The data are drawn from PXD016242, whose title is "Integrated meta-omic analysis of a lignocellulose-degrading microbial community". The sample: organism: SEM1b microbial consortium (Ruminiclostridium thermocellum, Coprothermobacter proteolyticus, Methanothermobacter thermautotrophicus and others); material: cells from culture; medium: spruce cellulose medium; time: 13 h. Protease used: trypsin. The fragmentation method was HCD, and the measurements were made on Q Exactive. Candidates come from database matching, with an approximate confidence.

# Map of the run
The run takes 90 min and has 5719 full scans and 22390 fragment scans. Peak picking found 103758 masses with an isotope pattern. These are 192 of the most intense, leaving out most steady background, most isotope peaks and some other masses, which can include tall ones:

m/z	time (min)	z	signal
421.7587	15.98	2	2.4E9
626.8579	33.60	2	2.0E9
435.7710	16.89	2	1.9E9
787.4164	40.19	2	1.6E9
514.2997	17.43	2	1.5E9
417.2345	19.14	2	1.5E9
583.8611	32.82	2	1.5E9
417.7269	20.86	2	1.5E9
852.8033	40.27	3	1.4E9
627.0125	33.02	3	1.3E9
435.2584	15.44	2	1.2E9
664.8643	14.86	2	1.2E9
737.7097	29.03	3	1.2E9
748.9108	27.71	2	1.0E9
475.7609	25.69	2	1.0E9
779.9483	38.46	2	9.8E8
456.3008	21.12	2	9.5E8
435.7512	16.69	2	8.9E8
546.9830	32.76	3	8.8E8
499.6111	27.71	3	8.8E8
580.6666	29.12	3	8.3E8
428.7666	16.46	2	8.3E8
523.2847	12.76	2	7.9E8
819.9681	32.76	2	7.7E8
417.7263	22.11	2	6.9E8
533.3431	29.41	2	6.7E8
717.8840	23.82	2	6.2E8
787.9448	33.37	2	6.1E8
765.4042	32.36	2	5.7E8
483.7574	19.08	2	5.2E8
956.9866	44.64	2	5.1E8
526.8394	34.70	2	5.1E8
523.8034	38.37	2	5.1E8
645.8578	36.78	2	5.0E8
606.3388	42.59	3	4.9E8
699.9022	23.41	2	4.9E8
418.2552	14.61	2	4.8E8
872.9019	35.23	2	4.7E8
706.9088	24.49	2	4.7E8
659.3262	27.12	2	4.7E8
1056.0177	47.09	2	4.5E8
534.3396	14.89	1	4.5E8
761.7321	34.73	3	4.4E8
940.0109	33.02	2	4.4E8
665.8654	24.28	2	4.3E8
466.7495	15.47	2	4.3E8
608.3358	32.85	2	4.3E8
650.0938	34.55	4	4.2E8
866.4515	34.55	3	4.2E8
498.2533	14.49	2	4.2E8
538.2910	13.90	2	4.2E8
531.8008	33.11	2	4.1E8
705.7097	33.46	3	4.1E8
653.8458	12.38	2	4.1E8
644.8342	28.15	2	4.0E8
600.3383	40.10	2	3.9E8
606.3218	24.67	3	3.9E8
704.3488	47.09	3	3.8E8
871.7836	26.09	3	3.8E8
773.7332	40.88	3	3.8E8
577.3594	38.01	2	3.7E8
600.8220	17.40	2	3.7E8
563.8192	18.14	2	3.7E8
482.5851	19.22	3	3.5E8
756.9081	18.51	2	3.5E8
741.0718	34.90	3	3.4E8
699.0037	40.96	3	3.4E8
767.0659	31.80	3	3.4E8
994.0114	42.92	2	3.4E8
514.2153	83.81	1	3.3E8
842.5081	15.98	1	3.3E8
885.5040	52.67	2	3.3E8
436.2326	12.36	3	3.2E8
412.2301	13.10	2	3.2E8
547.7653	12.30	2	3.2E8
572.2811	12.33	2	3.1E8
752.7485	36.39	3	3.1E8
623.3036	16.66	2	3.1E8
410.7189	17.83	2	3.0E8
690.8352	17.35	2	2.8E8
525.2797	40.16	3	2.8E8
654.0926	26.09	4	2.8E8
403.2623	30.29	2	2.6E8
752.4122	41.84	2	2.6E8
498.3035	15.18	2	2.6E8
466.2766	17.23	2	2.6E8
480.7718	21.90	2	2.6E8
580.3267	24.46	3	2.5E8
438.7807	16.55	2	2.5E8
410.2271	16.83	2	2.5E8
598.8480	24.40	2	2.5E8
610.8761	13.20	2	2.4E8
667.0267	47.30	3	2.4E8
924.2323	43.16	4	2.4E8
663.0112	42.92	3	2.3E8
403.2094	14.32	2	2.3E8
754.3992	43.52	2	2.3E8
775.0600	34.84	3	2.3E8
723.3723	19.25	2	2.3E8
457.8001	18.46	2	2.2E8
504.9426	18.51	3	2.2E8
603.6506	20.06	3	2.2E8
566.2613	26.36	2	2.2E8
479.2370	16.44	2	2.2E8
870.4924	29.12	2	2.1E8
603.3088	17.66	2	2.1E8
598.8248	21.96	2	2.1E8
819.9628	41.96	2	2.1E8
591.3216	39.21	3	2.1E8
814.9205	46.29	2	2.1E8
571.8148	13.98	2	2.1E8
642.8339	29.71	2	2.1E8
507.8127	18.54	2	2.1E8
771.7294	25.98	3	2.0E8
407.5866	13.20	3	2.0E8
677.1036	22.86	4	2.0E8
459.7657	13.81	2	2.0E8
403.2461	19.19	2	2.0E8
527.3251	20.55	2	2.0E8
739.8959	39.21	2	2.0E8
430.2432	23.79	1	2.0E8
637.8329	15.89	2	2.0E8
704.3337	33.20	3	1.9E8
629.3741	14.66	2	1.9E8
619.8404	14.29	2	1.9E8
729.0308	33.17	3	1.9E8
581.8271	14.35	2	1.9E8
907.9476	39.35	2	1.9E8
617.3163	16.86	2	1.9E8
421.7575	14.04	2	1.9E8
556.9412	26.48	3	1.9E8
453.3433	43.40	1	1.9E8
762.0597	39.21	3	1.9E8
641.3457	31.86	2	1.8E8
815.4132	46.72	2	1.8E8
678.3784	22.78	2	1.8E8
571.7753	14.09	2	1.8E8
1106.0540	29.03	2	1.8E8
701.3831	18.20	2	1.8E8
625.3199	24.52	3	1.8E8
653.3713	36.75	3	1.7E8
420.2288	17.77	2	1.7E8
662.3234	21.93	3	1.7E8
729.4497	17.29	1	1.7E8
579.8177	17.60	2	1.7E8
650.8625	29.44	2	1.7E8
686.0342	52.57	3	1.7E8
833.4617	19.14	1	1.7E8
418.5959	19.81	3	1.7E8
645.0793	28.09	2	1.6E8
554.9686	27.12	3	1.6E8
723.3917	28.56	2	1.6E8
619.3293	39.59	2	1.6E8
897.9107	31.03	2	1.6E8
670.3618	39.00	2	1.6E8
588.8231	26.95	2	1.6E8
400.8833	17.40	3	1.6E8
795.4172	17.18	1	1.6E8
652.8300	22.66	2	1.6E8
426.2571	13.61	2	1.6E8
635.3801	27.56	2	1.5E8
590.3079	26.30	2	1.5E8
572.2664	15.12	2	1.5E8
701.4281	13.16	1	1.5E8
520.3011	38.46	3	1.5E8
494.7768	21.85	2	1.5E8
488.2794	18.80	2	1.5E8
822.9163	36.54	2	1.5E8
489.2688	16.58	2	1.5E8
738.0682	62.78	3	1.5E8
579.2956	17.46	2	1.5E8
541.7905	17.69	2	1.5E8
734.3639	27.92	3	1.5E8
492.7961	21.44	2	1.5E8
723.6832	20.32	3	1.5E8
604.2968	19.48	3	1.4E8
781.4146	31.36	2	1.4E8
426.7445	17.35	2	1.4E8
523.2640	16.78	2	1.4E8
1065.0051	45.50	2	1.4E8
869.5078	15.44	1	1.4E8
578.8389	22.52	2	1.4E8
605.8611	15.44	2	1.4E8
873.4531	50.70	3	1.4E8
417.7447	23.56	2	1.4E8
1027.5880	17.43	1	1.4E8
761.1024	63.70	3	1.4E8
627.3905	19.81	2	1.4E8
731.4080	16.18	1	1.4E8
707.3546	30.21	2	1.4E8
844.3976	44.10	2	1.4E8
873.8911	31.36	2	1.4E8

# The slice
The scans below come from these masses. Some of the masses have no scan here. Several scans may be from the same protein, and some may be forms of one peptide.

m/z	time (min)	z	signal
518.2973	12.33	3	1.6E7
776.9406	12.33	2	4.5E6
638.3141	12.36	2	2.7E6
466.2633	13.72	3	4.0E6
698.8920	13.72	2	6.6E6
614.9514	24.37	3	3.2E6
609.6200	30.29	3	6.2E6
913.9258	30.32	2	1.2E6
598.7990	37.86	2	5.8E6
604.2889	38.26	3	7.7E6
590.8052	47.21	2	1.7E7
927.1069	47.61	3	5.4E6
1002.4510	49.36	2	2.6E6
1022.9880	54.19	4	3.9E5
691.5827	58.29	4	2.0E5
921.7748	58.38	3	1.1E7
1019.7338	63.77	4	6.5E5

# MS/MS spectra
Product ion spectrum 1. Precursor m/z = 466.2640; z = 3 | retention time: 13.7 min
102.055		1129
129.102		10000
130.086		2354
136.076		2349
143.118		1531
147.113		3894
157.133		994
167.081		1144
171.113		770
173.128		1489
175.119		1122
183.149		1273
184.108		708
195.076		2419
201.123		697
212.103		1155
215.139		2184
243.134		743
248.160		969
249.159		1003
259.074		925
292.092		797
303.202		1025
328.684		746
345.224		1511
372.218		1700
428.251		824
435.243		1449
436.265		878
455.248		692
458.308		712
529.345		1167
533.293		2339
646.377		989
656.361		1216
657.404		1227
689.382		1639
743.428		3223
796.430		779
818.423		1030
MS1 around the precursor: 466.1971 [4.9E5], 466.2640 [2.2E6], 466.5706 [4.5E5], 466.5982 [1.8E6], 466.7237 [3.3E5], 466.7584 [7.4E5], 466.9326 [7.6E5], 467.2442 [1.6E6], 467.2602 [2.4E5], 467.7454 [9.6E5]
Possible identities:
- NPNSIKPLTEGVK: very high
Matched peaks: 102.055 (Imm-E), 129.102 (y(1)-H2O), 130.086 (y(1)-NH3), 147.113 (y(1)), 184.108 (a(2)), 195.076 (b(2)-NH3), 212.103 (b(2)), 303.202 (y(3)), 372.218 (y(7)++), 428.251 (y(12)+++), 436.265 (y(8)++), 533.293 (y(5)), 646.377 (y(6)), 743.428 (y(7))

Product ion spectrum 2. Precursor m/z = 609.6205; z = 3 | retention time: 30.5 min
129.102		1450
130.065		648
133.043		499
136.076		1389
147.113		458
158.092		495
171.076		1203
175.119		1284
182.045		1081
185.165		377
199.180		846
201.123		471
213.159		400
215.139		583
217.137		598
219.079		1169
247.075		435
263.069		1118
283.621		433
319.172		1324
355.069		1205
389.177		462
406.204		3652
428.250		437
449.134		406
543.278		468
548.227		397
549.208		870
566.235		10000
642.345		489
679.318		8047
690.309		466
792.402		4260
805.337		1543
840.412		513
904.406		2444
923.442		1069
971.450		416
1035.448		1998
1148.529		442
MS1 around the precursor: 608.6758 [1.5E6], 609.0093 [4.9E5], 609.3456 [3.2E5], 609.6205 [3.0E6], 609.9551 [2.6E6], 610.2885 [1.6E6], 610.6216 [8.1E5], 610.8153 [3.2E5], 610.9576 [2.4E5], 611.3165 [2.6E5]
Possible identities:
- DM[Oxidation]ADKIDVMLLC[Carbamidomethyl]SGSR: very high
Matched peaks: 133.043 (Imm-C(cam)), 158.092 (y(1)-NH3), 175.119 (y(1)), 219.079 (int. M[Oxidation]A), 263.069 (b(2)), 283.621 (y(5)++), 319.172 (y(3)), 389.177 (y(4)-NH3), 406.204 (y(4)), 428.250 (int. ADKI), 449.134 (b(4)), 548.227 (y(5)-H2O), 549.208 (y(5)-NH3), 566.235 (y(5)), 679.318 (y(6)), 690.309 (b(6)), 792.402 (y(7)), 805.337 (b(7)), 840.412 (b(8)-CH4SO), 904.406 (b(8)), 923.442 (y(8)), 971.450 (b(9)-CH4SO), 1035.448 (b(9)), 1148.529 (b(10))

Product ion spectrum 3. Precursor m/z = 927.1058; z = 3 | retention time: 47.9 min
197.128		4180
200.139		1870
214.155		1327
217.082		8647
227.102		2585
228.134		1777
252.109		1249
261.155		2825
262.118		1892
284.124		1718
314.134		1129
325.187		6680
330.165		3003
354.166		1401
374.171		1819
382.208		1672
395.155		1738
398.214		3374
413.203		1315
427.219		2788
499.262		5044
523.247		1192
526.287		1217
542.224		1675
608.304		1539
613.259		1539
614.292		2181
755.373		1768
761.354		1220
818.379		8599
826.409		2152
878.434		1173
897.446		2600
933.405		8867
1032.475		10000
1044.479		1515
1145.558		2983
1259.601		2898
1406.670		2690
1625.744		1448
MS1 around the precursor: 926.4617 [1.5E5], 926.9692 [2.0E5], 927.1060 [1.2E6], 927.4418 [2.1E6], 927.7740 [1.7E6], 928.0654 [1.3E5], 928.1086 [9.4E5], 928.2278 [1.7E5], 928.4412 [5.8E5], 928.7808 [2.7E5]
Possible identities:
- TDLPVQGPEFAAM[Oxidation]FNIVDGFDTHNK: very high
Matched peaks: 197.128 (int. PV), 200.139 (int. VQ-CO), 217.082 (b(2)), 227.102 (int. PE), 228.134 (int. VQ), 252.109 (int. HN), 261.155 (y(2)), 262.118 (int. FN), 284.124 (int. GPE), 325.187 (int. PVQ), 330.165 (b(3)), 374.171 (int. PEF), 382.208 (int. PVQG), 398.214 (y(3)), 427.219 (b(4)), 499.262 (y(4)), 526.287 (b(5)), 608.304 (int. PVQGPE), 614.292 (y(5)), 761.354 (y(6)), 818.379 (y(7)), 933.405 (y(8)), 1032.475 (y(9)), 1145.558 (y(10)), 1259.601 (y(11)), 1406.670 (y(12))

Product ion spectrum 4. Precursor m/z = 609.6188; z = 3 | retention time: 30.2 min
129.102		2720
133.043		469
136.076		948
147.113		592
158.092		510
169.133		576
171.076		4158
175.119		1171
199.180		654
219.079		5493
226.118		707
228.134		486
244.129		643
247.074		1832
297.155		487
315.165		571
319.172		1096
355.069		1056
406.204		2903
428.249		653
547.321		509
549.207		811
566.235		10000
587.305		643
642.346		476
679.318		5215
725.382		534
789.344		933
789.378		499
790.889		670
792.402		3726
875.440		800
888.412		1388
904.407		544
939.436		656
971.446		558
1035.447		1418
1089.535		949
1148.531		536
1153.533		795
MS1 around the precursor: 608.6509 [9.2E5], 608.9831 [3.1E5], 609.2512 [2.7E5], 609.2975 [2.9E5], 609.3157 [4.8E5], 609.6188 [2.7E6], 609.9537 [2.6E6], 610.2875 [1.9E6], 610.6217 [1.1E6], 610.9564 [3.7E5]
Same precursor as scan 2 and at about the same time. A modification may sit on another residue here, which would move the fragments between the two sites. Recurring here: that scan's b(9), b(10), y(1), y(3), y(4), y(5), y(6) and y(7).
Possible identities:
- DMADKIDVM[Oxidation]LLC[Carbamidomethyl]SGSR: very high
Matched peaks: 133.043 (Imm-C(cam)), 158.092 (y(1)-NH3), 175.119 (y(1)), 219.079 (a(2)), 244.129 (int. DK), 247.074 (b(2)), 315.165 (int. ADK), 319.172 (y(3)), 406.204 (y(4)), 428.249 (int. ADKI), 549.207 (y(5)-NH3), 566.235 (y(5)), 679.318 (y(6)), 789.344 (b(7)), 790.889 (y(14)++), 792.402 (y(7)), 875.440 (y(8)-CH4SO), 888.412 (b(8)), 939.436 (y(8)), 971.446 (b(9)-CH4SO), 1035.447 (b(9)), 1089.535 (y(10)-CH4SO), 1148.531 (b(10)), 1153.533 (y(10))

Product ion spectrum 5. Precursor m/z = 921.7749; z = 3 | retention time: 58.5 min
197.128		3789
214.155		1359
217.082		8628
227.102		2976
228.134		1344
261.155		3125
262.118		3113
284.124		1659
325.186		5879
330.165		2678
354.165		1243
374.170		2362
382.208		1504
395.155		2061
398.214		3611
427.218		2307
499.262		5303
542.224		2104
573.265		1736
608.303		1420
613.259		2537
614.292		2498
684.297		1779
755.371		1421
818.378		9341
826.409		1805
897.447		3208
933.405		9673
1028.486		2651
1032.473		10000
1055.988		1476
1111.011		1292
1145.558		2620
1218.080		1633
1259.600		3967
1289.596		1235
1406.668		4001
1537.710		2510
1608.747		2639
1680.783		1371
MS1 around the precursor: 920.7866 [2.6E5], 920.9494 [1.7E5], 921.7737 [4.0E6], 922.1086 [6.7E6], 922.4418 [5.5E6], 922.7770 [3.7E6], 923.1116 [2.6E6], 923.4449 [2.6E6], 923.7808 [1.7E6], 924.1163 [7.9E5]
Compared with scan 3, the neutral mass is about 15.99 Da lighter. Shared peaks include scan 3's y(4), y(5), y(7), y(8), y(9), y(10), y(11) and y(12).
Possible identities:
- TDLPVQGPEFAAMFNIVDGFDTHNK: very high
Matched peaks: 197.128 (int. PV), 217.082 (b(2)), 227.102 (int. PE), 228.134 (int. VQ), 261.155 (y(2)), 262.118 (int. FN), 284.124 (int. GPE), 325.186 (int. PVQ), 330.165 (b(3)), 374.170 (int. PEF), 382.208 (int. PVQG), 398.214 (y(3)), 427.218 (b(4)), 499.262 (y(4)), 608.303 (int. PVQGPE), 614.292 (y(5)), 818.378 (y(7)), 933.405 (y(8)), 1032.473 (y(9)), 1111.011 (y(20)-NH3++), 1145.558 (y(10)), 1259.600 (y(11)), 1406.668 (y(12)), 1537.710 (y(13)), 1608.747 (y(14))

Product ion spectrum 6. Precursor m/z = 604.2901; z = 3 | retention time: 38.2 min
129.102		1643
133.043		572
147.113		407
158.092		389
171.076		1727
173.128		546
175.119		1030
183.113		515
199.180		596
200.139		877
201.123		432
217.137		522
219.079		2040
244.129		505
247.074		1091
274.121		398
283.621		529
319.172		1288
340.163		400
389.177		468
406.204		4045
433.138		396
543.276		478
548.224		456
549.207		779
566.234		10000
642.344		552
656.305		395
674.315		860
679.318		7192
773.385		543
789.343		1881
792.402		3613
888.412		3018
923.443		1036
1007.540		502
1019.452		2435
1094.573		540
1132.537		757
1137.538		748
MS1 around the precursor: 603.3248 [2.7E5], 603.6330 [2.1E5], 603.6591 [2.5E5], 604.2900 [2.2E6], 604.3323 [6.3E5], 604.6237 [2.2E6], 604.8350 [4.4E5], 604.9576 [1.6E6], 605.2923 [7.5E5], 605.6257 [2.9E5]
Against scan 4, this peptide measures about 15.99 Da lighter. Recurring here: scan 4's b(7), b(8), y(1), y(3), y(4), y(5), y(6) and y(7). Shifted by that mass: that scan's b(9) to 1019.452, b(10) to 1132.537, y(8) to 923.443, y(10) to 1137.538.
Possible identities:
- DMADKIDVMLLC[Carbamidomethyl]SGSR: very high
Matched peaks: 133.043 (Imm-C(cam)), 158.092 (y(1)-NH3), 175.119 (y(1)), 219.079 (a(2)), 244.129 (int. DK), 247.074 (b(2)), 274.121 (int. LC[Carbamidomethyl]), 283.621 (y(5)++), 319.172 (y(3)), 340.163 (y(6)++), 389.177 (y(4)-NH3), 406.204 (y(4)), 433.138 (b(4)), 548.224 (y(5)-H2O), 549.207 (y(5)-NH3), 566.234 (y(5)), 656.305 (b(6)-H2O), 674.315 (b(6)), 679.318 (y(6)), 789.343 (b(7)), 792.402 (y(7)), 888.412 (b(8)), 923.443 (y(8)), 1019.452 (b(9)), 1132.537 (b(10)), 1137.538 (y(10))

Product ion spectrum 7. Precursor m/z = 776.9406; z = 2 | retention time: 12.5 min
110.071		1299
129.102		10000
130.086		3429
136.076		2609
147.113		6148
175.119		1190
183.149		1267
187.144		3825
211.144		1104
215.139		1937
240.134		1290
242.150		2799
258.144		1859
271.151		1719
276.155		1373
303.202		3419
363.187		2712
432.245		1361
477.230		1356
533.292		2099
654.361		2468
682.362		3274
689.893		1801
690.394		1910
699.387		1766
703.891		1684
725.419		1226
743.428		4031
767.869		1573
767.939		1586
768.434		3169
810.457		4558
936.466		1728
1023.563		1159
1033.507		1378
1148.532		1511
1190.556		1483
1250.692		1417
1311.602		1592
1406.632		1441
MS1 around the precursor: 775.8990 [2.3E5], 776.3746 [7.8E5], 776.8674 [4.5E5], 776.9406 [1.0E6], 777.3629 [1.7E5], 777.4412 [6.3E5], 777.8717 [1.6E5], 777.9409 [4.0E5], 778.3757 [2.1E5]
Against scan 1, this peptide measures about 156.10 Da heavier. Recurring here: that scan's y(1), y(3), y(5) and y(7).
Possible identities:
- RNPNSIKPLTEGVK: high
Matched peaks: 129.102 (y(1)-H2O), 130.086 (y(1)-NH3), 147.113 (y(1)), 183.149 (int. PL-CO), 187.144 (int. LT-CO), 211.144 (int. PL), 215.139 (int. LT), 271.151 (b(2)), 303.202 (y(3)), 432.245 (y(4)), 533.292 (y(5)), 654.361 (b(12)++), 682.362 (b(6)), 689.893 (y(13)-H2O++), 690.394 (y(13)-H2O++ M+1), 703.891 (b(13)++), 725.419 (y(7)-H2O), 743.428 (y(7)), 767.939 (prec-H2O++), 768.434 (prec-NH3++), 810.457 (b(7)), 1250.692 (b(11))

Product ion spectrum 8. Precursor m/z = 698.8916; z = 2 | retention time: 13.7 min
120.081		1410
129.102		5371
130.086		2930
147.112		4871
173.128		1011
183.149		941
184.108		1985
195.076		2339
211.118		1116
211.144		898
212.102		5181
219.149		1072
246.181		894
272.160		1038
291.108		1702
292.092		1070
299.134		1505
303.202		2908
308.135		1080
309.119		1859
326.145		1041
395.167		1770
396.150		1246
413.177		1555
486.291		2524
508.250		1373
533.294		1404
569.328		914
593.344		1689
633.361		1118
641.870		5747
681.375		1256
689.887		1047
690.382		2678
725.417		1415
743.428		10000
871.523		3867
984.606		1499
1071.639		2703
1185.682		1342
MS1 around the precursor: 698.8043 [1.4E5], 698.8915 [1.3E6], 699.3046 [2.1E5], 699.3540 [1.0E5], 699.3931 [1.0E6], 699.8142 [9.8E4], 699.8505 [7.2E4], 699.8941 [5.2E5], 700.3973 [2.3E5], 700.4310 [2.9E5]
The same neutral mass as scan 1, at another charge and at about the same time. Recurring here: that scan's b(2), y(1), y(3), y(5) and y(7).
Possible identities:
- NPNSIKPLTEGVK: very high
Matched peaks: 129.102 (y(1)-H2O), 130.086 (y(1)-NH3), 147.112 (y(1)), 183.149 (int. PL-CO), 184.108 (a(2)), 195.076 (b(2)-NH3), 211.144 (int. PL), 212.102 (b(2)), 246.181 (y(2)), 299.134 (int. PNS), 303.202 (y(3)), 308.135 (b(3)-H2O), 309.119 (b(3)-NH3), 326.145 (b(3)), 395.167 (b(4)-H2O), 396.150 (b(4)-NH3), 413.177 (b(4)), 508.250 (b(5)-H2O), 533.294 (y(5)), 593.344 (y(11)++), 633.361 (y(12)-NH3++), 641.870 (y(12)++), 689.887 (prec-H2O++), 690.382 (prec-NH3++), 725.417 (y(7)-H2O), 743.428 (y(7)), 871.523 (y(8)), 984.606 (y(9)), 1071.639 (y(10)), 1185.682 (y(11))

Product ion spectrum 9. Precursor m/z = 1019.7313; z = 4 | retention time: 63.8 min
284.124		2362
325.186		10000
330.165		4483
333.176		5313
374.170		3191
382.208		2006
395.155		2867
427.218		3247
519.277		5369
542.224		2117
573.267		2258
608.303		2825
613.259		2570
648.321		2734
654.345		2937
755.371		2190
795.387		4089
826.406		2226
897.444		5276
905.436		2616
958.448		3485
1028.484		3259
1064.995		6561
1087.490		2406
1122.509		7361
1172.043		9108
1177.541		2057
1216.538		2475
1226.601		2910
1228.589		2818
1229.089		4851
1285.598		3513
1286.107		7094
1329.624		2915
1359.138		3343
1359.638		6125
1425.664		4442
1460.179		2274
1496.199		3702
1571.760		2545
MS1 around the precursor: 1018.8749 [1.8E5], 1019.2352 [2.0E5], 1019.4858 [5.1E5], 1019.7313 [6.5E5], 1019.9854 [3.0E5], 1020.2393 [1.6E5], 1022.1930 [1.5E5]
Possible identities:
- TDLPVQGPEFAAMFNIVDGFDTHNKIQ[Deamidated]EYFESVDAK as its M+2 isotope: high
Matched peaks: 284.124 (int. GPE), 325.186 (int. PVQ), 330.165 (b(3)), 333.176 (y(3)), 374.170 (int. PEF), 382.208 (int. PVQG), 427.218 (b(4)), 519.277 (y(5)), 608.303 (int. PVQGPE), 648.321 (y(6)), 654.345 (b(6)), 795.387 (y(7)), 905.436 (y(15)++), 958.448 (y(8)), 1064.995 (y(18)++), 1087.490 (y(9)), 1122.509 (y(19)++), 1172.043 (y(20)++), 1216.538 (y(10)), 1226.601 (b(12)), 1228.589 (y(21)++), 1229.089 (y(21)++ M+1), 1285.598 (y(22)++), 1286.107 (y(22)++ M+1), 1329.624 (y(11)), 1359.138 (y(23)++), 1359.638 (y(23)++ M+1), 1460.179 (y(25)++), 1571.760 (y(13))

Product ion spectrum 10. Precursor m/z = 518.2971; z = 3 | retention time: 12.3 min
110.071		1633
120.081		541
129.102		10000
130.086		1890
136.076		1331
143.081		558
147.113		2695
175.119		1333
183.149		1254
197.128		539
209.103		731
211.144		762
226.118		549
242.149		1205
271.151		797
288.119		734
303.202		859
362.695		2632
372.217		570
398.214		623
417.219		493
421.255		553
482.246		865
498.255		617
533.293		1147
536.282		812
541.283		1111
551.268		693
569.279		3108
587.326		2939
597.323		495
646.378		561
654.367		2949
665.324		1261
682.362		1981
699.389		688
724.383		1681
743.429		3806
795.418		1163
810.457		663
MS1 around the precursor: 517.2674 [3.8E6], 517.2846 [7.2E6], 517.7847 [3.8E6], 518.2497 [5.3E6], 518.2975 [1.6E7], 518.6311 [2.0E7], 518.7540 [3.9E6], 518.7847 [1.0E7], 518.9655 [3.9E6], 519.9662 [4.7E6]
Same neutral mass as scan 7, in a different charge state and at about the same time. Shared peaks include that scan's b(2), b(6), b(7), y(1), y(3), y(5) and y(7).
Possible identities:
- RNPNSIKPLTEGVK: very high
Matched peaks: 129.102 (y(1)-H2O), 130.086 (y(1)-NH3), 147.113 (y(1)), 183.149 (int. PL-CO), 211.144 (int. PL), 271.151 (b(2)), 288.119 (int. TEG), 303.202 (y(3)), 372.217 (y(7)++), 482.246 (b(4)), 498.255 (int. PLTEG), 533.293 (y(5)), 541.283 (a(5)), 551.268 (b(5)-H2O), 569.279 (b(5)), 597.323 (int. PLTEGV), 646.378 (y(6)), 654.367 (a(6)), 682.362 (b(6)), 743.429 (y(7)), 810.457 (b(7))

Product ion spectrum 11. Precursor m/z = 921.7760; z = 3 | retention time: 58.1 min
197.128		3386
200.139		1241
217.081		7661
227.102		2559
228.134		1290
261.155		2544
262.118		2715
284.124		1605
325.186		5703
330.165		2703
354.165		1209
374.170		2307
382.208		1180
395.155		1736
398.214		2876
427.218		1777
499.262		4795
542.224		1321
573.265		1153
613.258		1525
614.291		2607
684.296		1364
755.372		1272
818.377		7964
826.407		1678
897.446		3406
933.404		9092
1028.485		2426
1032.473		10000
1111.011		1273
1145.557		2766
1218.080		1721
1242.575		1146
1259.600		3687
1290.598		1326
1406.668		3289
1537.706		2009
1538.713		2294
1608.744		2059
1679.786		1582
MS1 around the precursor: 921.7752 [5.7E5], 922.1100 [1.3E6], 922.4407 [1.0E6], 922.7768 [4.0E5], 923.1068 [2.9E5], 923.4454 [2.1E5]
The same precursor as scan 5 and at about the same time. Shared peaks include that scan's y(7), y(8), y(9), y(10), y(11), y(12), y(13) and y(14).
Possible identities:
- TDLPVQGPEFAAMFNIVDGFDTHNK: very high
Matched peaks: 197.128 (int. PV), 200.139 (int. VQ-CO), 217.081 (b(2)), 227.102 (int. PE), 228.134 (int. VQ), 261.155 (y(2)), 262.118 (int. FN), 284.124 (int. GPE), 325.186 (int. PVQ), 330.165 (b(3)), 374.170 (int. PEF), 382.208 (int. PVQG), 398.214 (y(3)), 427.218 (b(4)), 499.262 (y(4)), 614.291 (y(5)), 818.377 (y(7)), 933.404 (y(8)), 1032.473 (y(9)), 1111.011 (y(20)-NH3++), 1145.557 (y(10)), 1242.575 (y(11)-NH3), 1259.600 (y(11)), 1406.668 (y(12)), 1537.706 (y(13)), 1538.713 (y(13) M+1), 1608.744 (y(14)), 1679.786 (y(15))

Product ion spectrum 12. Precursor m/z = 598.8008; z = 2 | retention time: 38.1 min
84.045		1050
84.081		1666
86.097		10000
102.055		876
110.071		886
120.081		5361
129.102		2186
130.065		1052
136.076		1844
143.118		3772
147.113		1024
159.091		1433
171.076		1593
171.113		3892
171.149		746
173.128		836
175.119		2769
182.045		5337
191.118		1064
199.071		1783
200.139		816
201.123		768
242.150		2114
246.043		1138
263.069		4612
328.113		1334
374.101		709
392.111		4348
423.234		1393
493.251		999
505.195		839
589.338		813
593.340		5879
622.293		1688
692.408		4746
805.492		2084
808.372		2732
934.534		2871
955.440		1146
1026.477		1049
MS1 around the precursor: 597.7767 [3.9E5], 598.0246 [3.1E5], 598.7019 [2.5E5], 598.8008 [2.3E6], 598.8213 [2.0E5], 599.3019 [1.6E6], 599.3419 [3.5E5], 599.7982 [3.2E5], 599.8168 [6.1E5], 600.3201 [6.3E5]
Possible identities:
- DM[Oxidation]ELVGIFTR: very high
Matched peaks: 84.045 (Imm-E-H2O), 86.097 (Imm-L/I), 102.055 (Imm-E), 120.081 (Imm-F), 143.118 (int. GI-CO), 171.113 (int. GI), 175.119 (y(1)), 199.071 (b(2)-CH4SO), 263.069 (b(2)), 328.113 (b(3)-CH4SO), 374.101 (b(3)-H2O), 392.111 (b(3)), 423.234 (y(3)), 505.195 (b(4)), 593.340 (y(5)), 692.408 (y(6)), 805.492 (y(7)), 934.534 (y(8))

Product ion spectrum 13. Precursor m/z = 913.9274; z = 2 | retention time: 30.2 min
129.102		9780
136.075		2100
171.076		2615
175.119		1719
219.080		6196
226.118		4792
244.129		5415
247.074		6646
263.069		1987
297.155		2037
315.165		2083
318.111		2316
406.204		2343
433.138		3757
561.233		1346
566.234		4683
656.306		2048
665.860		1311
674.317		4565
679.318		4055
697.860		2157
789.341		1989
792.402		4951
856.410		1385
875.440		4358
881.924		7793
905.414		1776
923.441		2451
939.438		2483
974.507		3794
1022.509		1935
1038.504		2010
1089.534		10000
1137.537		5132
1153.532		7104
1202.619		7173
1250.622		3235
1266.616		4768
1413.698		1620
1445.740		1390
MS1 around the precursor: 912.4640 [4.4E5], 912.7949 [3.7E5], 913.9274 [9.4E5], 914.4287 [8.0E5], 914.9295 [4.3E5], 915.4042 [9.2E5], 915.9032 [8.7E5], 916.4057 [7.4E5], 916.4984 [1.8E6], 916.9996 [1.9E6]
The same neutral mass as scan 2, at another charge and at about the same time. A modification may sit on another residue here, which would move the fragments between the two sites. The peaks in common include that scan's y(1), y(4), y(5), y(6) and y(7).
Possible identities:
- DMADKIDVM[Oxidation]LLC[Carbamidomethyl]SGSR: very high
Matched peaks: 175.119 (y(1)), 219.080 (a(2)), 244.129 (int. DK), 247.074 (b(2)), 315.165 (int. ADK), 318.111 (b(3)), 406.204 (y(4)), 433.138 (b(4)), 561.233 (b(5)), 566.234 (y(5)), 656.306 (b(6)-H2O), 665.860 (y(12)-CH4SO++), 674.317 (b(6)), 679.318 (y(6)), 697.860 (y(12)++), 789.341 (b(7)), 792.402 (y(7)), 856.410 (y(15)++), 875.440 (y(8)-CH4SO), 881.924 (prec-CH4SO++), 905.414 (prec-NH3++), 939.438 (y(8)), 974.507 (y(9)-CH4SO), 1038.504 (y(9)), 1089.534 (y(10)-CH4SO), 1153.532 (y(10)), 1202.619 (y(11)-CH4SO), 1266.616 (y(11)), 1445.740 (y(13)-CH4SO)

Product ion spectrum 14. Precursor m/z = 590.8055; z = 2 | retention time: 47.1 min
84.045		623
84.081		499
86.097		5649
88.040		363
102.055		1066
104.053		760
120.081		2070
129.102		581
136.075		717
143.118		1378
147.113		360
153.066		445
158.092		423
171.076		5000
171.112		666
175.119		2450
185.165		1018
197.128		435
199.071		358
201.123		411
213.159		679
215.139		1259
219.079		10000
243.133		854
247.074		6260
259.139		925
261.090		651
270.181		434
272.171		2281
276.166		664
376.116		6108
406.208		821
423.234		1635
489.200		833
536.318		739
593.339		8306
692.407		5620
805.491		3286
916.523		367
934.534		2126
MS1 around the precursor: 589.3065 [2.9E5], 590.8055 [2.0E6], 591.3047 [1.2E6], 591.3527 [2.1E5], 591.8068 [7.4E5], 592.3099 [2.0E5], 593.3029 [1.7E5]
Against scan 12, the neutral mass is about 15.99 Da lighter. Recurring here: that scan's y(1), y(3), y(5), y(6), y(7) and y(8). Shifted by that mass: scan 12's b(2) to 247.074, b(3) to 376.116, b(4) to 489.200.
Possible identities:
- DMELVGIFTR: very high
Matched peaks: 84.045 (Imm-E-H2O), 86.097 (Imm-L/I), 88.040 (a(1)), 102.055 (Imm-E), 104.053 (Imm-M), 120.081 (Imm-F), 143.118 (int. GI-CO), 158.092 (y(1)-NH3), 171.112 (int. GI), 175.119 (y(1)), 185.165 (int. LV-CO), 213.159 (int. LV), 215.139 (int. EL-CO), 219.079 (a(2)), 243.133 (int. EL), 247.074 (b(2)), 259.139 (y(2)-NH3), 261.090 (int. ME), 270.181 (int. LVG), 276.166 (y(2)), 376.116 (b(3)), 406.208 (y(3)-NH3), 423.234 (y(3)), 489.200 (b(4)), 536.318 (y(4)), 593.339 (y(5)), 692.407 (y(6)), 805.491 (y(7)), 916.523 (y(8)-H2O), 934.534 (y(8))

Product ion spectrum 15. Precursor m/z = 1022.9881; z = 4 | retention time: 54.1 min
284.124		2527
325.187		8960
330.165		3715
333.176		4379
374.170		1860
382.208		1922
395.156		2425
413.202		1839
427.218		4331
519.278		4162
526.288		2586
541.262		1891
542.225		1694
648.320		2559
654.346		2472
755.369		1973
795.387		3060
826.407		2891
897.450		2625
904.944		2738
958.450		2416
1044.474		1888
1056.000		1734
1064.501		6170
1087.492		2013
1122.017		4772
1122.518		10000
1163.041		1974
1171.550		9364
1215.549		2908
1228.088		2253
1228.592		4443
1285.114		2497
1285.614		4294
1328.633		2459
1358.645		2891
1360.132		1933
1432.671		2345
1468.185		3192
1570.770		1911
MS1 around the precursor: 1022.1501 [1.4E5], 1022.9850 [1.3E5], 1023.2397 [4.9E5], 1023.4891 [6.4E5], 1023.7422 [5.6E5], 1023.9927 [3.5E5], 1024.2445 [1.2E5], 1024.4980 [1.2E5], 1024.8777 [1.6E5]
Relative to scan 3, the neutral mass is about 1309.63 Da heavier. The peaks in common include scan 3's b(3), b(4) and b(5). Moved by the same mass: scan 3's y(2) to 1570.770 (y(13) here).
Possible identities:
- TDLPVQGPEFAAM[Oxidation]FNIVDGFDTHNKIQEYFESVDAK: very high
Matched peaks: 284.124 (int. GPE), 325.187 (int. PVQ), 330.165 (b(3)), 333.176 (y(3)), 374.170 (int. PEF), 382.208 (int. PVQG), 427.218 (b(4)), 519.278 (y(5)), 526.288 (b(5)), 648.320 (y(6)), 654.346 (b(6)), 795.387 (y(7)), 904.944 (y(15)++), 958.450 (y(8)), 1064.501 (y(18)++), 1087.492 (y(9)), 1122.017 (y(19)++), 1122.518 (y(19)++ M+1), 1163.041 (y(20)-NH3++), 1171.550 (y(20)++), 1215.549 (y(10)), 1228.088 (y(21)++), 1228.592 (y(21)++ M+1), 1285.114 (y(22)++), 1285.614 (y(22)++ M+1), 1328.633 (y(11)), 1358.645 (y(23)++), 1570.770 (y(13))

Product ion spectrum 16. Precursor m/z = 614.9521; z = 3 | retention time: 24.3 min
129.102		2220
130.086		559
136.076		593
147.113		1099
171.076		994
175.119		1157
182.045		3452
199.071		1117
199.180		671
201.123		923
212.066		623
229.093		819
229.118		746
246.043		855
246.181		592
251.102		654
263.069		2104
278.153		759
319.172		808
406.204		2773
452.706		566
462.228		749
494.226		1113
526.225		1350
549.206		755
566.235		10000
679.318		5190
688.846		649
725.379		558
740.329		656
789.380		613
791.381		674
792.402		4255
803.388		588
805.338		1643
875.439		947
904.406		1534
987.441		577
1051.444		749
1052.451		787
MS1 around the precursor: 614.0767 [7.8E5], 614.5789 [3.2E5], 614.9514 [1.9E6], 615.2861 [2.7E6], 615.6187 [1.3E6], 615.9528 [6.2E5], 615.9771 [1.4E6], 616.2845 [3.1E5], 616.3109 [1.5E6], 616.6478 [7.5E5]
Compared with scan 13, the neutral mass is about 15.99 Da heavier. Shared peaks include that scan's y(1), y(4), y(5), y(6) and y(7). Moved by the same mass: that scan's b(2) to 263.069, b(7) to 805.338.
Possible identities:
- DM[Oxidation]ADKIDVM[Oxidation]LLC[Carbamidomethyl]SGSR: very high
Matched peaks: 175.119 (y(1)), 199.071 (b(2)-CH4SO), 201.123 (int. ID-CO), 229.118 (int. ID), 263.069 (b(2)), 319.172 (y(3)), 406.204 (y(4)), 452.706 (b(8)++), 526.225 (b(9)++), 549.206 (y(5)-NH3), 566.235 (y(5)), 679.318 (y(6)), 792.402 (y(7)), 805.338 (b(7)), 875.439 (y(8)-CH4SO), 904.406 (b(8)), 987.441 (b(9)-CH4SO), 1051.444 (b(9)), 1052.451 (b(9) M+1)

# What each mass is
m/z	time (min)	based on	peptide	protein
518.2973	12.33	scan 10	RNPNSIKPLTEGVK	ddh
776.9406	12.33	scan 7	RNPNSIKPLTEGVK	ddh
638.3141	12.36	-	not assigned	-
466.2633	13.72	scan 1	NPNSIKPLTEGVK	ddh
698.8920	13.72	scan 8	NPNSIKPLTEGVK	ddh
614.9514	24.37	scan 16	DM[Oxidation]ADKIDVM[Oxidation]LLC[Carbamidomethyl]SGSR	ddh
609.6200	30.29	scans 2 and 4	DM[Oxidation]ADKIDVMLLC[Carbamidomethyl]SGSR	ddh
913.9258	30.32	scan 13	DMADKIDVM[Oxidation]LLC[Carbamidomethyl]SGSR	ddh
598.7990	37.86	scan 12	DM[Oxidation]ELVGIFTR	ddh
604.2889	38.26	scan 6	DMADKIDVMLLC[Carbamidomethyl]SGSR	ddh
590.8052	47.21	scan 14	DMELVGIFTR	ddh
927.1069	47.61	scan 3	TDLPVQGPEFAAM[Oxidation]FNIVDGFDTHNK	ddh
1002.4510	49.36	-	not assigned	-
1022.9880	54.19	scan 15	TDLPVQGPEFAAM[Oxidation]FNIVDGFDTHNKIQEYFESVDAK	ddh
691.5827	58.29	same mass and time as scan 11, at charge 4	TDLPVQGPEFAAMFNIVDGFDTHNK	ddh
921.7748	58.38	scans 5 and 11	TDLPVQGPEFAAMFNIVDGFDTHNK	ddh
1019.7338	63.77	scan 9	TDLPVQGPEFAAMFNIVDGFDTHNKIQ[Deamidated]EYFESVDAK as its M+2 isotope	ddh

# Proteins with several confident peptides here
- Scans 1, 2, 3, 4, 5, 6, 7, 8, 9, 10, 11, 12, 13, 14, 15 and 16: 6 peptides of Meso-diaminopimelate D-dehydrogenase (ddh, A3DDX7, Acetivibrio thermocellus). These scans cover residues 32-55 and 64-115 of its 334 residues.